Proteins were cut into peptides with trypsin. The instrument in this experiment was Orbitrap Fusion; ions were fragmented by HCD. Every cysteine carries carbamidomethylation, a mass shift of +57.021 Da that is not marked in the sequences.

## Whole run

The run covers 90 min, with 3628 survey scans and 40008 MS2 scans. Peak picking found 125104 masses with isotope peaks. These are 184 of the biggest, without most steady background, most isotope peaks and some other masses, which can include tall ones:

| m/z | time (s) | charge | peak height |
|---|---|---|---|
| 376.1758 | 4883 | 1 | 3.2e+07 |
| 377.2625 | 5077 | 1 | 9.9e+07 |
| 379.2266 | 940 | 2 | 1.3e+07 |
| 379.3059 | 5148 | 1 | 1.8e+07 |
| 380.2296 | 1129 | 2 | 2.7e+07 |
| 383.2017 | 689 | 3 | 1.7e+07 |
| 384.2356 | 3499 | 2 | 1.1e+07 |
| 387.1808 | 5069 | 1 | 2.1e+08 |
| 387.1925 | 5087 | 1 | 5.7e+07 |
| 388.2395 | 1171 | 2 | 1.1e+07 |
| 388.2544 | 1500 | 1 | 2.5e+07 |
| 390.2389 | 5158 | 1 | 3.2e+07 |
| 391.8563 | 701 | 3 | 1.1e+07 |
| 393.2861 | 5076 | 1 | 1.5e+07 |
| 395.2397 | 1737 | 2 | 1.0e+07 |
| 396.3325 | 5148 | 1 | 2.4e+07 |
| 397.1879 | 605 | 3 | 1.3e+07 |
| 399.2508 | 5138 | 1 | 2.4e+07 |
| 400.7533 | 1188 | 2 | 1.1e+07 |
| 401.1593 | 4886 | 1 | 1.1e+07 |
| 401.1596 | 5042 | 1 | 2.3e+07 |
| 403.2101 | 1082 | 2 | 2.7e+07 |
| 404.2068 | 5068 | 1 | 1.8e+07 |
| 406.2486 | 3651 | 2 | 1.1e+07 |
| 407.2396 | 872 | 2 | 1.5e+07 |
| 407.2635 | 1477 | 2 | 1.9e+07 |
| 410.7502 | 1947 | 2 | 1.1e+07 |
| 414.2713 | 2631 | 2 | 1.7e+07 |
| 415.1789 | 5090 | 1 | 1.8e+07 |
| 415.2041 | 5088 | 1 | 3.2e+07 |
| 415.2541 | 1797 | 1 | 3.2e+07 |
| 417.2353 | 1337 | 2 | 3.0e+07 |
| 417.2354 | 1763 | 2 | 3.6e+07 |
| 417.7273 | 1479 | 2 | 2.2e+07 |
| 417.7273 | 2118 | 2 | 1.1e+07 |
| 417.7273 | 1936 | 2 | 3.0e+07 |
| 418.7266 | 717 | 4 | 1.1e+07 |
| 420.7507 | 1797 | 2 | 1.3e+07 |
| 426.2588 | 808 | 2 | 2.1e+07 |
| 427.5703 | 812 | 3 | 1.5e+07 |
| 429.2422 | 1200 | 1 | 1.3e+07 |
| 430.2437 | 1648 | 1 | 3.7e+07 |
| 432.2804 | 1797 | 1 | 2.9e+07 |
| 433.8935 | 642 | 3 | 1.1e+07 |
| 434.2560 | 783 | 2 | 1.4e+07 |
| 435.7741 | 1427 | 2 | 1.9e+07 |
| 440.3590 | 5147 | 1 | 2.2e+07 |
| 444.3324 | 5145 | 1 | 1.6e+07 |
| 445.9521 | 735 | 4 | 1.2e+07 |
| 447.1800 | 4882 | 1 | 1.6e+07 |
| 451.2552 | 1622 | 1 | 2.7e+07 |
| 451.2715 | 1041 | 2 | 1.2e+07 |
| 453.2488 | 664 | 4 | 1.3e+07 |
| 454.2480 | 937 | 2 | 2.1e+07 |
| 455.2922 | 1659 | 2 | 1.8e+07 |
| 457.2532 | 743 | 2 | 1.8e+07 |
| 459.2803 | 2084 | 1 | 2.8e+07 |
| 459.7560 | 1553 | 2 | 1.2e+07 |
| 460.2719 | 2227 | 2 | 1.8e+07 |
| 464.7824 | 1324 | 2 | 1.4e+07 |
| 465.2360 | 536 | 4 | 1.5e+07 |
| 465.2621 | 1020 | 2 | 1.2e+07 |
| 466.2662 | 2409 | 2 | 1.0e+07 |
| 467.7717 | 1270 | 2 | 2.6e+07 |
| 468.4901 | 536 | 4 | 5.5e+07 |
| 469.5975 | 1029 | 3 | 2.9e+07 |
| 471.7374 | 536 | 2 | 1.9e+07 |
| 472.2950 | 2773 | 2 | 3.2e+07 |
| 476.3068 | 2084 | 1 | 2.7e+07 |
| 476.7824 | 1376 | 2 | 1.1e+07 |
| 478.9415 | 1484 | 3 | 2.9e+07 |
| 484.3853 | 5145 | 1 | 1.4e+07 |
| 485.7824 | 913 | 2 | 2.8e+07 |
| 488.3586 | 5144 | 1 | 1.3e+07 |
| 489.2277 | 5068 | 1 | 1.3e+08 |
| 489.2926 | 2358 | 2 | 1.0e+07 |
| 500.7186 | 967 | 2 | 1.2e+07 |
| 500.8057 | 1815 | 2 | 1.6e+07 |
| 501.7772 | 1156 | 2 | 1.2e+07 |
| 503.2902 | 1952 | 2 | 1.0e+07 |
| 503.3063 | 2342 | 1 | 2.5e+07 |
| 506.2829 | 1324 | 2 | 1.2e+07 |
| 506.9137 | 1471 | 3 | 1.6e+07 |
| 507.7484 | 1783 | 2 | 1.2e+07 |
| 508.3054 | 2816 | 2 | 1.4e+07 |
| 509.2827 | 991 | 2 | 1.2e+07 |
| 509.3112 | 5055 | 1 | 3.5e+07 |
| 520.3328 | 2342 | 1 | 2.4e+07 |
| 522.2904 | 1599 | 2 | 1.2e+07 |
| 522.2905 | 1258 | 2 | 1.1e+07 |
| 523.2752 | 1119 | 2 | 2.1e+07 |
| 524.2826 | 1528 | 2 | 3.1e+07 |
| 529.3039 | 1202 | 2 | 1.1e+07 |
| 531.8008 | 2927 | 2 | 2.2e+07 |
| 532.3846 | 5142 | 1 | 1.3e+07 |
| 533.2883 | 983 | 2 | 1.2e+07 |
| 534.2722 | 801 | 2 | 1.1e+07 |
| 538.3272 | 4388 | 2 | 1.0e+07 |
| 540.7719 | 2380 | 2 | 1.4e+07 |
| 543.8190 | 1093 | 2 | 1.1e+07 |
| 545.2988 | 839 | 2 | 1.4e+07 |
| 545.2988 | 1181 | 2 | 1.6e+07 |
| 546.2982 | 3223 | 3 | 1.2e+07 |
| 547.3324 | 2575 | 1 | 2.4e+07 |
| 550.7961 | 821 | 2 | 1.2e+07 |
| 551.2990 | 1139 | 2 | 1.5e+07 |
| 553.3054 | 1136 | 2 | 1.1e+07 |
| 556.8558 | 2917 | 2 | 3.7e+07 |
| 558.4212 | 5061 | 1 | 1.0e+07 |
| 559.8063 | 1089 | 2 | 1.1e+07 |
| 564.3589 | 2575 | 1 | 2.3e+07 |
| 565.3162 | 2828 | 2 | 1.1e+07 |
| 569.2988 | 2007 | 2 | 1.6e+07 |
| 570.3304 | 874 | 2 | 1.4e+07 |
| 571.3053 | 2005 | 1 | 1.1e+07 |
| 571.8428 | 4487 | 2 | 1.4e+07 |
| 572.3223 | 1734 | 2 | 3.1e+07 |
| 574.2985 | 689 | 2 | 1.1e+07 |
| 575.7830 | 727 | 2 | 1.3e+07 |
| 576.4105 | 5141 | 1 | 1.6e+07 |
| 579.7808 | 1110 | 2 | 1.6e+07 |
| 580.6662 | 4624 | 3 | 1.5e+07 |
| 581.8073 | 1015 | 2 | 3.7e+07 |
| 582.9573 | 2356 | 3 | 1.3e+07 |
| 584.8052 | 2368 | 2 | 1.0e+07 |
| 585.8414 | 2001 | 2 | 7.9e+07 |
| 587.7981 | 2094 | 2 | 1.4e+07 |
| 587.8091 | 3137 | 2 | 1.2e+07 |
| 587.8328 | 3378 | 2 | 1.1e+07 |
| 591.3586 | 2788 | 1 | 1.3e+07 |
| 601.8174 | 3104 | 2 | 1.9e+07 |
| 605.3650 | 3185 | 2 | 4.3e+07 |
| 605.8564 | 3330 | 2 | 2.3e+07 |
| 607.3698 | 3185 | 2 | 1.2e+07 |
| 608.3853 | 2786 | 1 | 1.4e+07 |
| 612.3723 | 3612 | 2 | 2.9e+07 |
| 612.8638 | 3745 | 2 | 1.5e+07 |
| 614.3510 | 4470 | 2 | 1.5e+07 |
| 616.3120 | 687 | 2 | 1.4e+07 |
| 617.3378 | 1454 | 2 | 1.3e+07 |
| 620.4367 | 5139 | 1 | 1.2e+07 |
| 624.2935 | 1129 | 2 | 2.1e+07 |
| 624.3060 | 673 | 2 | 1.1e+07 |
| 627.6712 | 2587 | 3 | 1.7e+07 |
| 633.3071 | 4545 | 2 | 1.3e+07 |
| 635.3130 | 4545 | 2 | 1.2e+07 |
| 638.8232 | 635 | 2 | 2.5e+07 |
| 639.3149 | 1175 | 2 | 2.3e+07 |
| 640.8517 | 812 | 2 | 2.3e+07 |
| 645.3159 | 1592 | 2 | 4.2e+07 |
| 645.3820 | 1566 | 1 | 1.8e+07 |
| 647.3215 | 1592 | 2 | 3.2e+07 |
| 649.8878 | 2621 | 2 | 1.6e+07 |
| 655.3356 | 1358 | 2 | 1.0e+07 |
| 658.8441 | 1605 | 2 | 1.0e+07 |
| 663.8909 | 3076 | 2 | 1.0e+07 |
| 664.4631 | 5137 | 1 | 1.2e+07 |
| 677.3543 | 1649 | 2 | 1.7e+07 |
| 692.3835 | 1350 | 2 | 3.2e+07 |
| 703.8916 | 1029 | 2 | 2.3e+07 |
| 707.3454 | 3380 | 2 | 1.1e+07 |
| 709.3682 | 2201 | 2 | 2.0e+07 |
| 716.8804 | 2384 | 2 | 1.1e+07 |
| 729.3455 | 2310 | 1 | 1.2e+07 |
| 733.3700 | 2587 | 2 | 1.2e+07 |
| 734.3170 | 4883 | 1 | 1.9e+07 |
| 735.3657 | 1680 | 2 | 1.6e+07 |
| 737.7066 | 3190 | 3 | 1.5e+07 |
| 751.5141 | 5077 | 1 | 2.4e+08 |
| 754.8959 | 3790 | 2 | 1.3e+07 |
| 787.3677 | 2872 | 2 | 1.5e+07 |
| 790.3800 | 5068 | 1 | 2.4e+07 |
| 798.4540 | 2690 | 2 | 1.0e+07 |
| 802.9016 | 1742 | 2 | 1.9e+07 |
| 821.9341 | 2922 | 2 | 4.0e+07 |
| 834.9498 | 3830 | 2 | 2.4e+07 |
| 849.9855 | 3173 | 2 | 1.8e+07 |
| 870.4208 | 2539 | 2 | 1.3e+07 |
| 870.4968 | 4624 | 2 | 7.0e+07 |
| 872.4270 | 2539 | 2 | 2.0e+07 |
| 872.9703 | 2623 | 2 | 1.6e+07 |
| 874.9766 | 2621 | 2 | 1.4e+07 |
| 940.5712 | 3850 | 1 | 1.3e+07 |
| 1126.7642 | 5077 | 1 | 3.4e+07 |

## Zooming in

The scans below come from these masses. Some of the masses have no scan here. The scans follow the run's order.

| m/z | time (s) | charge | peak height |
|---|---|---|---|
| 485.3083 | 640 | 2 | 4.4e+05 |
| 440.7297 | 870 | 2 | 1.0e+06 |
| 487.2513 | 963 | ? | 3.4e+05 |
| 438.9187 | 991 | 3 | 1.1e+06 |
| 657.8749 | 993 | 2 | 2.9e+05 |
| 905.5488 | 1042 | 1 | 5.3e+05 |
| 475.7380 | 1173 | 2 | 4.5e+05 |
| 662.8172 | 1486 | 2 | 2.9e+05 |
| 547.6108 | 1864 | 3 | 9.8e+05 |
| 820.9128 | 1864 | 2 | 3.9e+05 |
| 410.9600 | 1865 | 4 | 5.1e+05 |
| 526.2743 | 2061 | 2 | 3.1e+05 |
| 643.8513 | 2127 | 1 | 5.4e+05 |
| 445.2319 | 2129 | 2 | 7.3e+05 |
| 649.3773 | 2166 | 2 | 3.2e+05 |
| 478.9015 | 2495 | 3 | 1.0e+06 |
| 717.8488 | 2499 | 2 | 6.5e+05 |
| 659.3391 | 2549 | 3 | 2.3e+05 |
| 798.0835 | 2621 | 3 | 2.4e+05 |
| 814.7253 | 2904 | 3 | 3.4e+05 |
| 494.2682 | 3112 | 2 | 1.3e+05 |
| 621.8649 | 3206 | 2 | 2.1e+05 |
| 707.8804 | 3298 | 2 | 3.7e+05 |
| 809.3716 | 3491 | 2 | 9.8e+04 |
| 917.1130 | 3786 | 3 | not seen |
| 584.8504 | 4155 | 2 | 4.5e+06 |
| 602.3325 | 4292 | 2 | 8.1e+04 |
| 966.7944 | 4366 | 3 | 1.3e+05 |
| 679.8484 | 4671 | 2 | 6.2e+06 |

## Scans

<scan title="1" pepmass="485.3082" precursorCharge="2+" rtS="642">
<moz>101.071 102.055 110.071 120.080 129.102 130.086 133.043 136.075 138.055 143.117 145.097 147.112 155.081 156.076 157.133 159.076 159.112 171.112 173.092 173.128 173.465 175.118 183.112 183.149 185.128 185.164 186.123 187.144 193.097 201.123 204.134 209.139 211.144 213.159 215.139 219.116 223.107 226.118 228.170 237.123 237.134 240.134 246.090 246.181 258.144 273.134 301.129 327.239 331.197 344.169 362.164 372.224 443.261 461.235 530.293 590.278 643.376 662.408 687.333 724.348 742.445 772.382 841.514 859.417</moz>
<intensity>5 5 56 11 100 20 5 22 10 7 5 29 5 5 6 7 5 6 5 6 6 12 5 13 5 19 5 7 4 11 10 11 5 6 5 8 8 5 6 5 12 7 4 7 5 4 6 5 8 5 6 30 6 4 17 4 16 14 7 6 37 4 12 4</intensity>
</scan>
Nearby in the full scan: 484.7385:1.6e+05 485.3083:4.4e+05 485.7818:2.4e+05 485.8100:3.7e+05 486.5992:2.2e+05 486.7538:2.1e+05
Suggested sequence: KVVISAPAGK
Probability: 99%
Other contenders: none close
Identified fragments: 129.102 -> y1-H2O | 742.445 -> y8 | 372.224 -> y4 | 147.112 -> y1 | 130.086 -> y1-NH3 | 530.293 -> y6 | 643.376 -> y7 | 841.514 -> y9 | 204.134 -> y2 | 240.134 -> int(APA) | 443.261 -> y5 | 228.170 -> b2 | 211.144 -> b2-NH3 | 186.123 -> y2-H2O | 226.118 -> int(PAG) | 327.239 -> b3 | 258.144 -> y3-NH3

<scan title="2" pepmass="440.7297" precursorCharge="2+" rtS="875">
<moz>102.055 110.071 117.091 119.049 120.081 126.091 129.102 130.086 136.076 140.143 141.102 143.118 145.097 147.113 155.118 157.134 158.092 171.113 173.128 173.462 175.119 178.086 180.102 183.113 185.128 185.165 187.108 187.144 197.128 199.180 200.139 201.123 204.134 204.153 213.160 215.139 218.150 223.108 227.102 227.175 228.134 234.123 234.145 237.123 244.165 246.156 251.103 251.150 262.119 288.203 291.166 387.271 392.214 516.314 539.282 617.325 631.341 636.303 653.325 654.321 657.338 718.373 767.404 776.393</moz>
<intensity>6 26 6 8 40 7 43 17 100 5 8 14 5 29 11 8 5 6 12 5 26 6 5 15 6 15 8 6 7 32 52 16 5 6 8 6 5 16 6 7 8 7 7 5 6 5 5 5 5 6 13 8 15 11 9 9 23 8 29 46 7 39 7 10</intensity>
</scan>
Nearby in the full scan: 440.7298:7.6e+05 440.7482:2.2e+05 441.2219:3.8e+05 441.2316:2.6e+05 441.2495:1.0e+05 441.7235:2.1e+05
Suggested sequence: NINFTGSK
Probability: 99%
Other contenders: none close
Identified fragments: 200.139 -> a2 | 129.102 -> y1-H2O | 120.081 -> immonium F | 653.325 -> y6 | 147.113 -> y1 | 130.086 -> y1-NH3 | 392.214 -> y4 | 291.166 -> y3 | 539.282 -> y5 | 228.134 -> b2 | 636.303 -> y6-NH3 | 234.145 -> y2

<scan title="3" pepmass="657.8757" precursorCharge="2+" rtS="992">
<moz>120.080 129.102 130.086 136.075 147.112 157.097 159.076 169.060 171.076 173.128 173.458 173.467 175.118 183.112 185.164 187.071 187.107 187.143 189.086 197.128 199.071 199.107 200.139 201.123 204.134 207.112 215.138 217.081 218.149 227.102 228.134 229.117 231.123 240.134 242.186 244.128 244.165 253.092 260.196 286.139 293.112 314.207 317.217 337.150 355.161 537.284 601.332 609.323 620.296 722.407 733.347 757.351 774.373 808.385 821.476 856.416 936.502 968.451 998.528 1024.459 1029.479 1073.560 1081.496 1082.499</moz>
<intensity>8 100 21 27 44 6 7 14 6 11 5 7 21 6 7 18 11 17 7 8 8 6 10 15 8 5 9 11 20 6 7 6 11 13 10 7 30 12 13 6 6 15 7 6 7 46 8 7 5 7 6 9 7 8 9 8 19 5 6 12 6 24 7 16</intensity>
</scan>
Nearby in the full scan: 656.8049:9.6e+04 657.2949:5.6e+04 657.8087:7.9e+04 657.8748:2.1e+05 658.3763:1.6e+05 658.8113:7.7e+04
Suggested sequence: IKHDVLYEVAK
Probability: 99%
Other contenders: none close
Identified fragments: 129.102 -> y1-H2O | 537.284 -> y9^2 | 147.112 -> y1 | 136.075 -> immonium Y | 1073.560 -> y9 | 130.086 -> y1-NH3 | 218.149 -> y2 | 936.502 -> y8 | 201.123 -> y2-NH3 | 200.139 -> y2-H2O | 242.186 -> b2 | 821.476 -> y7 | 601.332 -> y10^2 | 722.407 -> y6 | 317.217 -> y3 | 609.323 -> y5 | 998.528 -> b8

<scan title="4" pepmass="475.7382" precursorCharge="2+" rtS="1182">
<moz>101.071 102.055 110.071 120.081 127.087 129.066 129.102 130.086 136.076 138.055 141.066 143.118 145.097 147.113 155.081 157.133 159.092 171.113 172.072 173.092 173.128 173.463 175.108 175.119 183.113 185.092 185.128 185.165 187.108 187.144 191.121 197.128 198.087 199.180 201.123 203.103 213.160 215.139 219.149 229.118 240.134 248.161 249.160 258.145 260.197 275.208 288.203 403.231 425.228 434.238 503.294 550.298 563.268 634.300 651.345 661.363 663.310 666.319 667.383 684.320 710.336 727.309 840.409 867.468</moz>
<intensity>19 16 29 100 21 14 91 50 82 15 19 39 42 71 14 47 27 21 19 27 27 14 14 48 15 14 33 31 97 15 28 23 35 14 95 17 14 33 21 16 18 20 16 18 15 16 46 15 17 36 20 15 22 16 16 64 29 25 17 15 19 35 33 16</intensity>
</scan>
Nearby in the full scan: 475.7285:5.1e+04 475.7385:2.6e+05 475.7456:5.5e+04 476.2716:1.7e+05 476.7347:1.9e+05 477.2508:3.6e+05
Suggested sequence: GNQTFDLR
Probability: 90%
Other contenders: none close
Identified fragments: 120.081 -> immonium F | 175.119 -> y1 | 288.203 -> y2 | 101.071 -> immonium Q | 172.072 -> b2 | 651.345 -> y5 | 550.298 -> y4 | 403.231 -> y3

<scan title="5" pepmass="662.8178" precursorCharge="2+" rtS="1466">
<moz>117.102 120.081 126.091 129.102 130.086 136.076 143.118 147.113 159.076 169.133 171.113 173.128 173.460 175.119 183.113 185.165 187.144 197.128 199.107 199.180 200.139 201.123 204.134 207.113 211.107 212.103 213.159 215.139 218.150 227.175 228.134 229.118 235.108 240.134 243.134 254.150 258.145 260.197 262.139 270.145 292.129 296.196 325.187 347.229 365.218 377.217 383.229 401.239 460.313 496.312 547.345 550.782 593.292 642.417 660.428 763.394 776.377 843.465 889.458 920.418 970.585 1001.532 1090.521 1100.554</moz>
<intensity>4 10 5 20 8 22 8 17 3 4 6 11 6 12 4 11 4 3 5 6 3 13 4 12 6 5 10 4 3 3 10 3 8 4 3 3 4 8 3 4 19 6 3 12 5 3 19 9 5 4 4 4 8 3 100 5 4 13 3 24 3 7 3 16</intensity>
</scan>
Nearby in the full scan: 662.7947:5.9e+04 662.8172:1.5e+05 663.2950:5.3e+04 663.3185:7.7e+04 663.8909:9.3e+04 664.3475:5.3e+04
Suggested sequence: AYGLPTSTEEEK
Probability: 75%
Other contenders: none close
Identified fragments: 136.076 -> immonium Y | 129.102 -> y1-H2O | 292.129 -> b3 | 147.113 -> y1 | 207.113 -> a2 | 130.086 -> y1-NH3 | 235.108 -> b2 | 258.145 -> y2-H2O | 1090.521 -> y10

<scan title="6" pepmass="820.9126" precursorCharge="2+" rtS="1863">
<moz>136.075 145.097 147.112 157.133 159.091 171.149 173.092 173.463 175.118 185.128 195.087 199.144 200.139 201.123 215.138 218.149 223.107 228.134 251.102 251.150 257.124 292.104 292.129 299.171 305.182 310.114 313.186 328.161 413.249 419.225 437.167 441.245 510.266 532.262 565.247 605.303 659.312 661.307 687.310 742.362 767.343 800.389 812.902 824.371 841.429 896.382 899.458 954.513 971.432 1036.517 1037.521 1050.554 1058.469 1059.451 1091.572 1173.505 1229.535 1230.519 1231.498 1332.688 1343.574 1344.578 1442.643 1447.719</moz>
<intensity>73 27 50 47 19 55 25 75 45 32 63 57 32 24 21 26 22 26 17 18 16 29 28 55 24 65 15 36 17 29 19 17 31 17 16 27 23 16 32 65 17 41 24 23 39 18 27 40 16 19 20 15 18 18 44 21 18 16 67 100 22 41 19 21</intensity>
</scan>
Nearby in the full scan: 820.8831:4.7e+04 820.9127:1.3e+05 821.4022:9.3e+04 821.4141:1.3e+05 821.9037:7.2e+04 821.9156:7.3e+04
Suggested sequence: YSGELHLVHWNSAK
Probability: 99%
Other contenders: none close
Identified fragments: 136.075 -> immonium Y | 742.362 -> y6 | 147.112 -> y1 | 1091.572 -> y9 | 800.389 -> b7 | 954.513 -> y8 | 841.429 -> y7 | 200.139 -> y2-H2O | 687.310 -> b6 | 419.225 -> y4 | 605.303 -> y5 | 899.458 -> b8 | 218.149 -> y2 | 201.123 -> y2-NH3 | 305.182 -> y3 | 659.312 -> a6 | 223.107 -> a2 | 1037.521 -> b9 isotope | 1036.517 -> b9 | 437.167 -> b4 | 159.091 -> immonium W | 251.102 -> b2
Probably co-isolated: VVVNGNSFYEYGHR [z=2] - 175.118 -> y1 | 199.144 -> b2 | 532.262 -> y4 | 661.307 -> y5 | 824.371 -> y6 | 971.432 -> y7 | 1058.469 -> y8 | 1229.535 -> y10 | 1343.574 -> y11 | 1442.643 -> y12

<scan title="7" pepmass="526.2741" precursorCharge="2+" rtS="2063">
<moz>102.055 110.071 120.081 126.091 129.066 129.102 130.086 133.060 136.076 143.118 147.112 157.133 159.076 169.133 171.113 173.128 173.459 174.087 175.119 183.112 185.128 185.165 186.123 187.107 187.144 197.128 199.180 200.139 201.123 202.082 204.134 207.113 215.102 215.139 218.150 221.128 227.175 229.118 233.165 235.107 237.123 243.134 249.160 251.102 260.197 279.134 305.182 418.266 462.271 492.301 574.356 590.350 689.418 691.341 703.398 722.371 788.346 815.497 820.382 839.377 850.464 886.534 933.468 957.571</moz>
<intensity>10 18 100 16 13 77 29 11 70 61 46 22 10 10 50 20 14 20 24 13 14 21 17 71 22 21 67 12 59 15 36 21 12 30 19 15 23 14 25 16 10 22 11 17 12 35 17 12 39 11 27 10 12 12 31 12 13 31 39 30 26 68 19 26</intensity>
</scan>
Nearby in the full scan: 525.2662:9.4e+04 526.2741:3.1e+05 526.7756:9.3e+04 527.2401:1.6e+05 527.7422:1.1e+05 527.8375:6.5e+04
Suggested sequence: NSFEGVLTGK
Probability: 98%
Other contenders: none close
Identified fragments: 120.081 -> immonium F | 129.102 -> y1-H2O | 187.107 -> y2-NH3 | 147.112 -> y1 | 204.134 -> y2 | 703.398 -> y7 | 130.086 -> y1-NH3 | 574.356 -> y6 | 850.464 -> y8 | 174.087 -> a2 | 186.123 -> y2-H2O | 305.182 -> y3 | 202.082 -> b2 | 418.266 -> y4 | 102.055 -> immonium E

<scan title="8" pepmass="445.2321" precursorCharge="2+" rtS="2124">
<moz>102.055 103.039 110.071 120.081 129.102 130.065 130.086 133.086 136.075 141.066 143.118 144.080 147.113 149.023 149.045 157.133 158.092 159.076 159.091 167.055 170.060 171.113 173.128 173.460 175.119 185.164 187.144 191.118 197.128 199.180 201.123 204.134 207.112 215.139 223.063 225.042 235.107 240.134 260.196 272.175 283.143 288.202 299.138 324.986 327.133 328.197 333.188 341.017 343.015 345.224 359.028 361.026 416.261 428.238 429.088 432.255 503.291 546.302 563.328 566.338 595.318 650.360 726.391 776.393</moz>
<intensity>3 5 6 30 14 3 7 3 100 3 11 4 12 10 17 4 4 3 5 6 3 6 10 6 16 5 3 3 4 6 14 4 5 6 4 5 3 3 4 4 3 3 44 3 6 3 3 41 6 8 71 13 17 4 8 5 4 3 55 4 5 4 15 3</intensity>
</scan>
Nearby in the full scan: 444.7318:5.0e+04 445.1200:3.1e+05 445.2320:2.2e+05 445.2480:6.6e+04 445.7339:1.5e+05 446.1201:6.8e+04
Suggested sequence: YYFAGIR
Probability: 99%
Other contenders: none close
Identified fragments: 136.075 -> immonium Y | 563.328 -> y5 | 299.138 -> a2 | 120.081 -> immonium F | 416.261 -> y4 | 175.119 -> y1 | 726.391 -> y6 | 143.118 -> int(GI-CO) | 345.224 -> y3 | 327.133 -> b2 | 171.113 -> int(GI) | 158.092 -> y1-NH3 | 328.197 -> y3-NH3 | 546.302 -> y5-NH3 | 288.202 -> y2

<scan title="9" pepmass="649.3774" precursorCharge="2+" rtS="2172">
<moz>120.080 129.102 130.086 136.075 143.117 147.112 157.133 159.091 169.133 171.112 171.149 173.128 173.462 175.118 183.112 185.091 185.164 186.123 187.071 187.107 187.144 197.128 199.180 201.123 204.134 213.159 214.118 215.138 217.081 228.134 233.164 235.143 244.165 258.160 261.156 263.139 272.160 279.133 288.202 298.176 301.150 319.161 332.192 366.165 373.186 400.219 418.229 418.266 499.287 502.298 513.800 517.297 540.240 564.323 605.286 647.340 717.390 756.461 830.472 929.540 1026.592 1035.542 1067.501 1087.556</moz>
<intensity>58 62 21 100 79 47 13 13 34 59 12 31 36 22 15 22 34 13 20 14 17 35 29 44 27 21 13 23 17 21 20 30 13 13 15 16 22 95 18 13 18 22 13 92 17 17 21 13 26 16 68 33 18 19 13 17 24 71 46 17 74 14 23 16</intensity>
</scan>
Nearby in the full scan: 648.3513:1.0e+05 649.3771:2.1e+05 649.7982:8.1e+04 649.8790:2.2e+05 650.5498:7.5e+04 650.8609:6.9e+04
Suggested sequence: GITPVINTGIANK
Probability: 99%
Other contenders: none close
Identified fragments: 143.117 -> a2 | 1026.592 -> y10 | 513.800 -> y10^2 | 129.102 -> y1-H2O | 171.112 -> b2 | 147.112 -> y1 | 830.472 -> y8 | 717.390 -> y7 | 272.160 -> b3 | 130.086 -> y1-NH3 | 564.323 -> y11^2 | 929.540 -> y9 | 502.298 -> y5 | 261.156 -> y2 | 244.165 -> a3 | 332.192 -> y3 | 298.176 -> int(TPV)

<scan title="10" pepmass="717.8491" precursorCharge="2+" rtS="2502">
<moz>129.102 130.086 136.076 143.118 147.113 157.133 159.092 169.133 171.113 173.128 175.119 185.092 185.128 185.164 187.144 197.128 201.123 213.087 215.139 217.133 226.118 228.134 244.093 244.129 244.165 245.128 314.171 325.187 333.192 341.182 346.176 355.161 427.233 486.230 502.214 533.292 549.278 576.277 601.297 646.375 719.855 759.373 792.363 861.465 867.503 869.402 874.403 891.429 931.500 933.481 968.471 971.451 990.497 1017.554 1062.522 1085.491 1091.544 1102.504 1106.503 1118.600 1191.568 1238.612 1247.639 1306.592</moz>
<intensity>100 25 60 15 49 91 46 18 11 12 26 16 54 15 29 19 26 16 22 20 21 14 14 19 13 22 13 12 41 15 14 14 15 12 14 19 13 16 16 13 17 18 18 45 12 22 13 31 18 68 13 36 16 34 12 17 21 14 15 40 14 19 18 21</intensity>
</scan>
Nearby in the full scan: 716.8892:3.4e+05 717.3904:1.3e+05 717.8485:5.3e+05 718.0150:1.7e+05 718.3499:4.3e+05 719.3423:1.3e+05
Suggested sequence: KDEEPFLNEWK
Probability: 99%
Other contenders: none close
Identified fragments: 129.102 -> y1-H2O | 933.481 -> y7 | 147.113 -> y1 | 159.092 -> immonium W | 333.192 -> y2 | 130.086 -> y1-NH3 | 1306.592 -> y10 | 226.118 -> b2-H2O | 244.129 -> b2 | 601.297 -> int(PFLNE) | 576.277 -> y4 | 502.214 -> b4 | 1191.568 -> y9 | 355.161 -> b3-H2O | 1102.504 -> b9 | 1062.522 -> y8

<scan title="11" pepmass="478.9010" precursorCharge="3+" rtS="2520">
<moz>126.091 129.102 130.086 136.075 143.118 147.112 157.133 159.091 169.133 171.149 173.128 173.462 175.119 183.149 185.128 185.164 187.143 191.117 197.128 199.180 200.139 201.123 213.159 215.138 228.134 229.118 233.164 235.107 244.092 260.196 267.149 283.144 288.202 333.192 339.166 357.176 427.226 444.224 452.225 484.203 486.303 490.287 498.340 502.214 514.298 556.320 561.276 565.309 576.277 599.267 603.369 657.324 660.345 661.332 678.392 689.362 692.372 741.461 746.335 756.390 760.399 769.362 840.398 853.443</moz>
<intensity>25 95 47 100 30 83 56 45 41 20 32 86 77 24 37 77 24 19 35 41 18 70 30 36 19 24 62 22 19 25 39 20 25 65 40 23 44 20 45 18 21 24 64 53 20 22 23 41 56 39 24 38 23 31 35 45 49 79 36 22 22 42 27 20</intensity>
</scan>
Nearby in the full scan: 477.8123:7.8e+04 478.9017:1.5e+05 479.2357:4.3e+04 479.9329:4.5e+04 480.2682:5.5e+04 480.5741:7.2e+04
Same neutral mass as scan 10, in a different charge state and at about the same time. Shared peaks include that scan's b4, y1, y2 and y4.
Suggested sequence: KDEEPFLNEWK
Probability: 99%
Other contenders: none close
Identified fragments: 129.102 -> y1-H2O | 147.112 -> y1 | 333.192 -> y2 | 576.277 -> y4 | 502.214 -> b4 | 130.086 -> y1-NH3 | 159.091 -> immonium W | 689.362 -> y5 | 339.166 -> int(LNE-H2O) | 599.267 -> b5 | 746.335 -> b6 | 357.176 -> int(LNE) | 444.224 -> y3-H2O | 484.203 -> b4-H2O

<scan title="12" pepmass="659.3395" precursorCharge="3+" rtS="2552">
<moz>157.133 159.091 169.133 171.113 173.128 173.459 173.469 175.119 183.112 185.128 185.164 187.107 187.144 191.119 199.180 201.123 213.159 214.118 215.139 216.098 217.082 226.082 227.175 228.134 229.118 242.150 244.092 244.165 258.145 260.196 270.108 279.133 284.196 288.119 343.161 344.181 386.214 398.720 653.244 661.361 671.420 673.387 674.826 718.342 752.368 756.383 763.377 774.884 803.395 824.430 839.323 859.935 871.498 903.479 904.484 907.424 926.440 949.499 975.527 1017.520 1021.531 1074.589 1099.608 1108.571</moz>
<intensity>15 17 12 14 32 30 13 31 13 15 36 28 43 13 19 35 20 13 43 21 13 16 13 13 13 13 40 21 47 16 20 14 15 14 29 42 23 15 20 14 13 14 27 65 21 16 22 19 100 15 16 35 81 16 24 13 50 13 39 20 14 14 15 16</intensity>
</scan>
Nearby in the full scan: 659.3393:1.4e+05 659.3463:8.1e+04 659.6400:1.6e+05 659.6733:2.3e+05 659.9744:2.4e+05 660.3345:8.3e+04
Suggested sequence: SGLLGISGVSSDDRDVTAAR
Probability: 90%
Other contenders: none close
Identified fragments: 803.395 -> y16^2 | 718.342 -> y14^2 | 258.145 -> b3 | 859.935 -> y17^2 | 175.119 -> y1 | 674.826 -> y13^2 | 774.884 -> y15^2 | 284.196 -> int(GLL)

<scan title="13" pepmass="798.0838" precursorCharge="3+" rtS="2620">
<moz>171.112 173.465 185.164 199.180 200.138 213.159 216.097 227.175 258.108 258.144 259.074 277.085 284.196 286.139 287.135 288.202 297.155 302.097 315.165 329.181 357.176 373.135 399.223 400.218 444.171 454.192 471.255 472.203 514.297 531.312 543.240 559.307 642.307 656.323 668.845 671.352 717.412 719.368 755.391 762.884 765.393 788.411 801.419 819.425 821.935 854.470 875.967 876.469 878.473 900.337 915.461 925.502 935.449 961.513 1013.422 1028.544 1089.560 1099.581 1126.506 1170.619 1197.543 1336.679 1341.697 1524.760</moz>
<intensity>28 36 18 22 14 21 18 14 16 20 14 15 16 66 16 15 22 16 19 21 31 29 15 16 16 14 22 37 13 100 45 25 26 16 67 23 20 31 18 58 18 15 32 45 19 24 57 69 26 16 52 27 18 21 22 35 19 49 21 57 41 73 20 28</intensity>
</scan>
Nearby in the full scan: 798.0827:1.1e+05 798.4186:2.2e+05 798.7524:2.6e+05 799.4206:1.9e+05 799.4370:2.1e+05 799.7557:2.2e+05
Suggested sequence: VADADAVLISTPEQQHSVPSSLK
Probability: 99%
Other contenders: none close
Identified fragments: 531.312 -> y5 | 1336.679 -> y12 | 876.469 -> y16^2 isotope | 668.845 -> y12^2 | 286.139 -> b3 | 762.884 -> y14^2 | 875.967 -> y16^2 | 819.425 -> y15^2 | 543.240 -> b6 | 472.203 -> b5 | 719.368 -> y13^2 | 357.176 -> b4 | 373.135 -> int(ADAD) | 1524.760 -> y14 | 171.112 -> b2 | 925.502 -> y17^2 | 642.307 -> b7 | 854.470 -> y8 | 199.180 -> int(LI-CO) | 213.159 -> int(VL) | 329.181 -> a4 | 717.412 -> y7 | 258.144 -> a3 | 185.164 -> int(VL-CO) | 755.391 -> b8 | 258.108 -> int(EQ) | 284.196 -> int(AVL) | 302.097 -> int(DAD) | 399.223 -> int(DAVL) | 454.192 -> b5-H2O | 227.175 -> int(LI)

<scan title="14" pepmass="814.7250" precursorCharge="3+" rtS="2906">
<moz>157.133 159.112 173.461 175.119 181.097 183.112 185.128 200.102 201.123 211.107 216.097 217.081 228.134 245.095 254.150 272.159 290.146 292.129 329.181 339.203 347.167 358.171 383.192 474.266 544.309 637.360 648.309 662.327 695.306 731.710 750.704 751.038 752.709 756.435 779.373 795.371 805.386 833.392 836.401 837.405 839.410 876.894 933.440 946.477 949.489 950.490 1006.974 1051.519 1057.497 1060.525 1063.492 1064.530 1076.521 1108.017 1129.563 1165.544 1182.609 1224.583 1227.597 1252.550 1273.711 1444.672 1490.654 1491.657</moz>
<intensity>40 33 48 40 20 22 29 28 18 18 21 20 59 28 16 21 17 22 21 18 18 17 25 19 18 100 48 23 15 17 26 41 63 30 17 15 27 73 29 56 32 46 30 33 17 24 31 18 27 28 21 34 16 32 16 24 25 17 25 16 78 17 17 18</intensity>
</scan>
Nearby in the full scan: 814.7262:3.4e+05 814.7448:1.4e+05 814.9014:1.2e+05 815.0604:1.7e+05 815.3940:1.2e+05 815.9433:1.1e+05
Suggested sequence: LNTTFIYVTHDQTEAM[Oxidation]TLGDR
Probability: 99%
Other contenders: none close
Identified fragments: 228.134 -> b2 | 876.894 -> y15^2 | 175.119 -> y1 | 1108.017 -> y19^2 | 1006.974 -> y17^2 | 933.440 -> y16^2 | 1057.497 -> y18^2 | 272.159 -> int(TLG) | 329.181 -> b3 | 1491.657 -> y13 isotope | 211.107 -> b2-NH3 | 347.167 -> y3 | 290.146 -> y2 | 779.373 -> y7 | 1490.654 -> y13 | 1252.550 -> y11 | 254.150 -> int(TLG-H2O) | 795.371 -> y14^2 | 695.306 -> y12^2

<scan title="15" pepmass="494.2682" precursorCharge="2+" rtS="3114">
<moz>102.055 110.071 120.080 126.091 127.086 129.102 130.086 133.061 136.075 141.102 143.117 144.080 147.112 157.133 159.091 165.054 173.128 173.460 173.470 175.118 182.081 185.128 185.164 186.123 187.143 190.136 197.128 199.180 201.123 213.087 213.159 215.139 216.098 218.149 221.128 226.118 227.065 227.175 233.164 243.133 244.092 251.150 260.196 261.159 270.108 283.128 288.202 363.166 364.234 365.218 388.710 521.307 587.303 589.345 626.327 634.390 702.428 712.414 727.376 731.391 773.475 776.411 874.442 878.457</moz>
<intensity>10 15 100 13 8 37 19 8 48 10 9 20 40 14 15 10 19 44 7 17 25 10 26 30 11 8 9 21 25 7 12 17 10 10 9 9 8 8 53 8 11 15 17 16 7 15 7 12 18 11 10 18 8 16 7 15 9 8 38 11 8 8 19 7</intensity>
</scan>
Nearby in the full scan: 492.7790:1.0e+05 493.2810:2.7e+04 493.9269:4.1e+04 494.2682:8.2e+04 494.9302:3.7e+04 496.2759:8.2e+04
Suggested sequence: IFTNFFAK
Probability: 90%
Other contenders: none close
Identified fragments: 120.080 -> immonium F | 233.164 -> a2 | 147.112 -> y1 | 727.376 -> y6 | 129.102 -> y1-H2O | 201.123 -> y2-NH3 | 130.086 -> y1-NH3 | 874.442 -> y7 | 261.159 -> b2 | 363.166 -> int(FTN) | 365.218 -> y3 | 218.149 -> y2 | 626.327 -> y5

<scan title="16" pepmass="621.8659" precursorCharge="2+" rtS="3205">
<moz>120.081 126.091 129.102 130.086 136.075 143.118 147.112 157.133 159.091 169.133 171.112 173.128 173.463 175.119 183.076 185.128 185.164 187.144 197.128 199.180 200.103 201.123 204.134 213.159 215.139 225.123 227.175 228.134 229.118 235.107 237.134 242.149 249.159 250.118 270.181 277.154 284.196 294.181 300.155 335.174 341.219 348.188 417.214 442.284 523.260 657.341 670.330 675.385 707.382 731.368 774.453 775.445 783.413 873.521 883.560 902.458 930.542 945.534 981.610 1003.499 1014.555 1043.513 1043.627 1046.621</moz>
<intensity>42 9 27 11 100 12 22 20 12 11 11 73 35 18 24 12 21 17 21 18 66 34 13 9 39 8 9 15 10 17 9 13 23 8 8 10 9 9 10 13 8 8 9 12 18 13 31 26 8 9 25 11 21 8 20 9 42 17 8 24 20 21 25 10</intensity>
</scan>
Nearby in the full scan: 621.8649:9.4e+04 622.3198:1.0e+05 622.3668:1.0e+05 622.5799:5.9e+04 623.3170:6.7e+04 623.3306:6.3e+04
Suggested sequence: AQIGVVGLAVMGK
Probability: 99%
Other contenders: none close
Identified fragments: 200.103 -> b2 | 930.542 -> y10 | 129.102 -> y1-H2O | 675.385 -> y7 | 1043.627 -> y11 | 774.453 -> y8 | 183.076 -> b2-NH3 | 147.112 -> y1 | 242.149 -> int(GLA) | 204.134 -> y2 | 335.174 -> y3 | 130.086 -> y1-NH3 | 284.196 -> int(LAV) | 417.214 -> y4-NH3 | 873.521 -> y9 | 270.181 -> int(IGV) | 341.219 -> int(VGLA)

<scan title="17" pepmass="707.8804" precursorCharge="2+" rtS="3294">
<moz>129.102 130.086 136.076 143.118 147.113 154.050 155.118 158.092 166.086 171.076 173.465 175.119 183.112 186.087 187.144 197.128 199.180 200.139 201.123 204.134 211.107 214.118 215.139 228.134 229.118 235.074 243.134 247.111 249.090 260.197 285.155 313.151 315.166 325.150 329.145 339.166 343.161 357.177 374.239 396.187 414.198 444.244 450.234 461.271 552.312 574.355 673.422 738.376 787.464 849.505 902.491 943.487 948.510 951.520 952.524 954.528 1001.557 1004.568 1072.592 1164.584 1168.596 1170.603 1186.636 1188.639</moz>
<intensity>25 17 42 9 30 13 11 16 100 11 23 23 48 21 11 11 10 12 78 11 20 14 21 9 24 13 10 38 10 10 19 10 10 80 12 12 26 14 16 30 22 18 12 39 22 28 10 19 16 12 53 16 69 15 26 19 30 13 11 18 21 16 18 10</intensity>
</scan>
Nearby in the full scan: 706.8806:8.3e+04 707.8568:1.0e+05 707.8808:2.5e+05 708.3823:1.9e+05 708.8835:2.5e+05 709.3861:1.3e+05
Suggested sequence: not identified

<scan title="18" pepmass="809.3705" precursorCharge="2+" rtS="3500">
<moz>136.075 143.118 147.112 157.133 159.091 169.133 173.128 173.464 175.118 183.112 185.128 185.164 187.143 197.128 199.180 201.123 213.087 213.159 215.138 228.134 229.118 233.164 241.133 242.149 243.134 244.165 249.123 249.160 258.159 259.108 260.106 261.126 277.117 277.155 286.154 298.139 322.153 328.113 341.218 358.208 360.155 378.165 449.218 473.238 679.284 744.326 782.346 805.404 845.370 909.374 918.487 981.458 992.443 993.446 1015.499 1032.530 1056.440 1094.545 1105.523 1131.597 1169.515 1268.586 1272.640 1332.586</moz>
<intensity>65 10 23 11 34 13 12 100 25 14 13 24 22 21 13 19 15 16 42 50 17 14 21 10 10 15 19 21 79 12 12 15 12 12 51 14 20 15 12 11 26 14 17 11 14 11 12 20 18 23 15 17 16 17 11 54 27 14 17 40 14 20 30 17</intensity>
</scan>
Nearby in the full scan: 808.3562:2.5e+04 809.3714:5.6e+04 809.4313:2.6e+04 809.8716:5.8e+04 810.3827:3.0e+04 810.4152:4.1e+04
Suggested sequence: WVYLFTEGNADM[Oxidation]R
Probability: 99%
Other contenders: none close
Identified fragments: 258.159 -> a2 | 136.075 -> immonium Y | 286.154 -> b2 | 159.091 -> immonium W | 1056.440 -> y9 | 360.155 -> int(FTE-H2O) | 175.118 -> y1 | 909.374 -> y8 | 1268.586 -> y11-CH4SO | 322.153 -> y2 | 845.370 -> y8-CH4SO | 993.446 -> y9-CH4SO isotope | 1105.523 -> y10-CH4SO | 449.218 -> b3 | 1332.586 -> y11 | 992.443 -> y9-CH4SO | 679.284 -> y6 | 378.165 -> int(FTE) | 1169.515 -> y10 | 744.326 -> y7-CH4SO

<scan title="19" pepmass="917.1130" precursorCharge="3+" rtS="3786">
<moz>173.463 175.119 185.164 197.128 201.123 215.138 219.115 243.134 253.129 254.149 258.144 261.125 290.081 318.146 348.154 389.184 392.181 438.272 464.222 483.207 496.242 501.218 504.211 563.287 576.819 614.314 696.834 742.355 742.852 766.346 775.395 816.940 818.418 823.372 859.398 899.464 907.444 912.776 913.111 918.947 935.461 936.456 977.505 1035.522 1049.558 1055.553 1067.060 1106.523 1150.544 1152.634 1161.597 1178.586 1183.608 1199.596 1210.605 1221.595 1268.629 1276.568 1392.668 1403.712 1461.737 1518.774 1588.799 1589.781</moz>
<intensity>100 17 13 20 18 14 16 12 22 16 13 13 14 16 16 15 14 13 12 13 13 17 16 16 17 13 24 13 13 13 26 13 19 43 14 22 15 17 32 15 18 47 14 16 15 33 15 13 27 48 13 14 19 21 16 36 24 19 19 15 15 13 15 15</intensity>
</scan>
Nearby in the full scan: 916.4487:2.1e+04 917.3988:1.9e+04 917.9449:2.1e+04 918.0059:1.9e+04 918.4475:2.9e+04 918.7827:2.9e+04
Suggested sequence: not identified

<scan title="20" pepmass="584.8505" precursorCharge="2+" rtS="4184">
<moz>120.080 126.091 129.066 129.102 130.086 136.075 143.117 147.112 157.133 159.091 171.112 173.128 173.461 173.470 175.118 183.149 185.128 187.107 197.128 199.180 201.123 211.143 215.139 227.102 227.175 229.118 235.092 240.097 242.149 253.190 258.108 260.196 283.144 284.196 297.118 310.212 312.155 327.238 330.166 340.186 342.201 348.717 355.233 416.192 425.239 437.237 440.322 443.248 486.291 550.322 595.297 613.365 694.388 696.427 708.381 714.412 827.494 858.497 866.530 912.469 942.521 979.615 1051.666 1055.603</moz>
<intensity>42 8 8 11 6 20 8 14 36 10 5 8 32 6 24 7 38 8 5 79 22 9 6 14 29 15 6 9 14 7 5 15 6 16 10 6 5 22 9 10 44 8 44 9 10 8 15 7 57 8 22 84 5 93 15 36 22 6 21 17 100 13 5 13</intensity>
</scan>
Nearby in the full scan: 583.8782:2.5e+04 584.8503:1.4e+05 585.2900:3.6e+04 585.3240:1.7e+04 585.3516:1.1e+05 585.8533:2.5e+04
Suggested sequence: ILDLTPLLDR
Probability: 99%
Other contenders: none close
Identified fragments: 942.521 -> y8 | 613.365 -> y5 | 199.180 -> a2 | 342.201 -> b3 | 714.412 -> y6 | 227.175 -> b2 | 175.118 -> y1 | 827.494 -> y7 | 1055.603 -> y9 | 330.166 -> int(DLT) | 443.248 -> int(LDLT) | 312.155 -> int(DLT-H2O)

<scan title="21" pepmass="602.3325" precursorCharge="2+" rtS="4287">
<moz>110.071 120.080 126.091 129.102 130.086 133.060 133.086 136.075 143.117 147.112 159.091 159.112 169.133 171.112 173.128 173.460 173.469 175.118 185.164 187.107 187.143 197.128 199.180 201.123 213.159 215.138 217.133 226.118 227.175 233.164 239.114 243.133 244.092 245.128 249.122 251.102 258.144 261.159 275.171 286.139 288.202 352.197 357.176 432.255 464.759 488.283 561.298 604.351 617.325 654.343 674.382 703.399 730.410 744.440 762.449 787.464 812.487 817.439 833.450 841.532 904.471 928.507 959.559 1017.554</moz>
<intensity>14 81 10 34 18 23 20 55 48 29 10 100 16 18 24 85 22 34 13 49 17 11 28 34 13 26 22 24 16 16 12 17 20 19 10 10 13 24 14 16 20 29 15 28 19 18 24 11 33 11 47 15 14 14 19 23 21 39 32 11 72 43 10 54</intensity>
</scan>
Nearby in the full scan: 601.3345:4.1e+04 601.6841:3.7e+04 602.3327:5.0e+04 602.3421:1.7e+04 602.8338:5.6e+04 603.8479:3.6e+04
Suggested sequence: SVLSSLEAELR
Probability: 99%
Other contenders: none close
Identified fragments: 159.112 -> a2 | 904.471 -> y8 | 1017.554 -> y9 | 187.107 -> b2 | 817.439 -> y7 | 175.118 -> y1 | 617.325 -> y5 | 288.202 -> y2 | 488.283 -> y4 | 730.410 -> y6

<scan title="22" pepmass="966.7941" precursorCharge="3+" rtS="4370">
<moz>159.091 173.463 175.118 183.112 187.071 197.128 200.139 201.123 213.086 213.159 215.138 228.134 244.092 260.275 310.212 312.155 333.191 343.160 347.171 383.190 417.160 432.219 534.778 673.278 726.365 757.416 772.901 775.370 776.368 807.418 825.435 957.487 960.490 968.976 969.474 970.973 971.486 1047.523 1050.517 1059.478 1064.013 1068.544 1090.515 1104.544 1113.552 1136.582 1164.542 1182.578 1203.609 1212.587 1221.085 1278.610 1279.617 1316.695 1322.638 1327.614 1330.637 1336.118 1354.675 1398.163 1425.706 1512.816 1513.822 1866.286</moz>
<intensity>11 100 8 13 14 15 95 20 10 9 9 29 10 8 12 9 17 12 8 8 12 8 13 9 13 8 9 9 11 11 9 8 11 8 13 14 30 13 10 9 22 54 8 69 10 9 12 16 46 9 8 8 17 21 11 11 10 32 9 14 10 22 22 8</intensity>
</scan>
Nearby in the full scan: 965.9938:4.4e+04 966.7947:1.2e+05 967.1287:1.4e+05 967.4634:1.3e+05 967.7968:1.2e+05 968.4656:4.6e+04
Suggested sequence: NLDDNTVWWESLDKNPPVNAQEWK
Probability: 99%
Other contenders: none close
Identified fragments: 200.139 -> a2 | 1104.544 -> y18-H2O^2 | 1068.544 -> y9 | 1336.118 -> y22^2 | 971.486 -> y8 | 228.134 -> b2 | 1064.013 -> y17^2 | 201.123 -> int(TV) | 333.191 -> y2 | 1182.578 -> y10 | 197.128 -> int(PV) | 970.973 -> y16^2 | 534.778 -> y9^2 | 183.112 -> int(TV-H2O) | 343.160 -> b3 | 159.091 -> immonium W | 1327.614 -> y22-NH3^2 | 1425.706 -> y12 | 1113.552 -> y18^2 | 1212.587 -> y20-NH3^2 | 673.278 -> b6 | 775.370 -> y6 | 1278.610 -> y21^2 | 1221.085 -> y20^2

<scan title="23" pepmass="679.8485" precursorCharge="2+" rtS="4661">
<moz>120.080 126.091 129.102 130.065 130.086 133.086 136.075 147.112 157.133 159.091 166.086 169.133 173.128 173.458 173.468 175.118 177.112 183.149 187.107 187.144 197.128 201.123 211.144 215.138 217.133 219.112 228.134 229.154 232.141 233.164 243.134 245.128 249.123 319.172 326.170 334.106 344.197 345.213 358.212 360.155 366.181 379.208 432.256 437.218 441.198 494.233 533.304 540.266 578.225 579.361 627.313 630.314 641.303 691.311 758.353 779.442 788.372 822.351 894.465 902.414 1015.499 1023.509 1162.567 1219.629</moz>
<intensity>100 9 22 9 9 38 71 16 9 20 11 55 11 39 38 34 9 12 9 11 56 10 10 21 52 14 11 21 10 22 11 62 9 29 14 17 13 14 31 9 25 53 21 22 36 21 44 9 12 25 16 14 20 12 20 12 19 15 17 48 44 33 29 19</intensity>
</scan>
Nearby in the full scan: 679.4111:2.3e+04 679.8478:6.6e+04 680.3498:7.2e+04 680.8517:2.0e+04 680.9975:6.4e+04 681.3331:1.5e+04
Suggested sequence: VPFINFFDGFR
Probability: 50%
Other contenders: VPFLNFFDGFR (50%)
Identified fragments for the first candidate: 120.080 -> immonium F | 197.128 -> b2 | 169.133 -> a2 | 379.208 -> y3 | 902.414 -> y7 | 1015.499 -> y8 | 175.118 -> y1 | 358.212 -> int(PFI) | 1162.567 -> y9 | 494.233 -> y4 | 641.303 -> y5 | 788.372 -> y6 | 630.314 -> y10^2 | 344.197 -> b3

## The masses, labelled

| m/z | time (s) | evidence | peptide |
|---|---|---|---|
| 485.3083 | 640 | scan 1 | KVVISAPAGK |
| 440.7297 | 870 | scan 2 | NINFTGSK |
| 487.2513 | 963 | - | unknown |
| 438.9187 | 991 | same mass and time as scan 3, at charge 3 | IKHDVLYEVAK |
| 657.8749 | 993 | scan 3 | IKHDVLYEVAK |
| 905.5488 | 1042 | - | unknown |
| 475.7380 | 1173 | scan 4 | GNQTFDLR |
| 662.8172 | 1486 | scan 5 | AYGLPTSTEEEK (uncertain) |
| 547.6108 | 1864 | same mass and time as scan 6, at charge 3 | YSGELHLVHWNSAK |
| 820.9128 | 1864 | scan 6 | YSGELHLVHWNSAK |
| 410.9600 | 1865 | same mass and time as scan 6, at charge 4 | YSGELHLVHWNSAK |
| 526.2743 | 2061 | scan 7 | NSFEGVLTGK |
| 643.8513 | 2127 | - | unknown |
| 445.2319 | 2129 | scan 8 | YYFAGIR |
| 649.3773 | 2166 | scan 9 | GITPVINTGIANK |
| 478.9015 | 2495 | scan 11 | KDEEPFLNEWK |
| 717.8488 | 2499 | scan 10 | KDEEPFLNEWK |
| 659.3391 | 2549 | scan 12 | SGLLGISGVSSDDRDVTAAR |
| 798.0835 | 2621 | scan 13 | VADADAVLISTPEQQHSVPSSLK |
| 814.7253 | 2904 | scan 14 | LNTTFIYVTHDQTEAM[Oxidation]TLGDR |
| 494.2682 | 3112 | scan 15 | IFTNFFAK |
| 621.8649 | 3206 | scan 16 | AQIGVVGLAVMGK |
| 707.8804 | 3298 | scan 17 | unknown |
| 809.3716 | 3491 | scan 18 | WVYLFTEGNADM[Oxidation]R |
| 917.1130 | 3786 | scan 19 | unknown |
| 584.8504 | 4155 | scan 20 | ILDLTPLLDR |
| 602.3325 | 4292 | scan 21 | SVLSSLEAELR |
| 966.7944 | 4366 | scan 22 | NLDDNTVWWESLDKNPPVNAQEWK |
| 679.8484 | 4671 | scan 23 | VPFINFFDGFR (I or L uncertain) |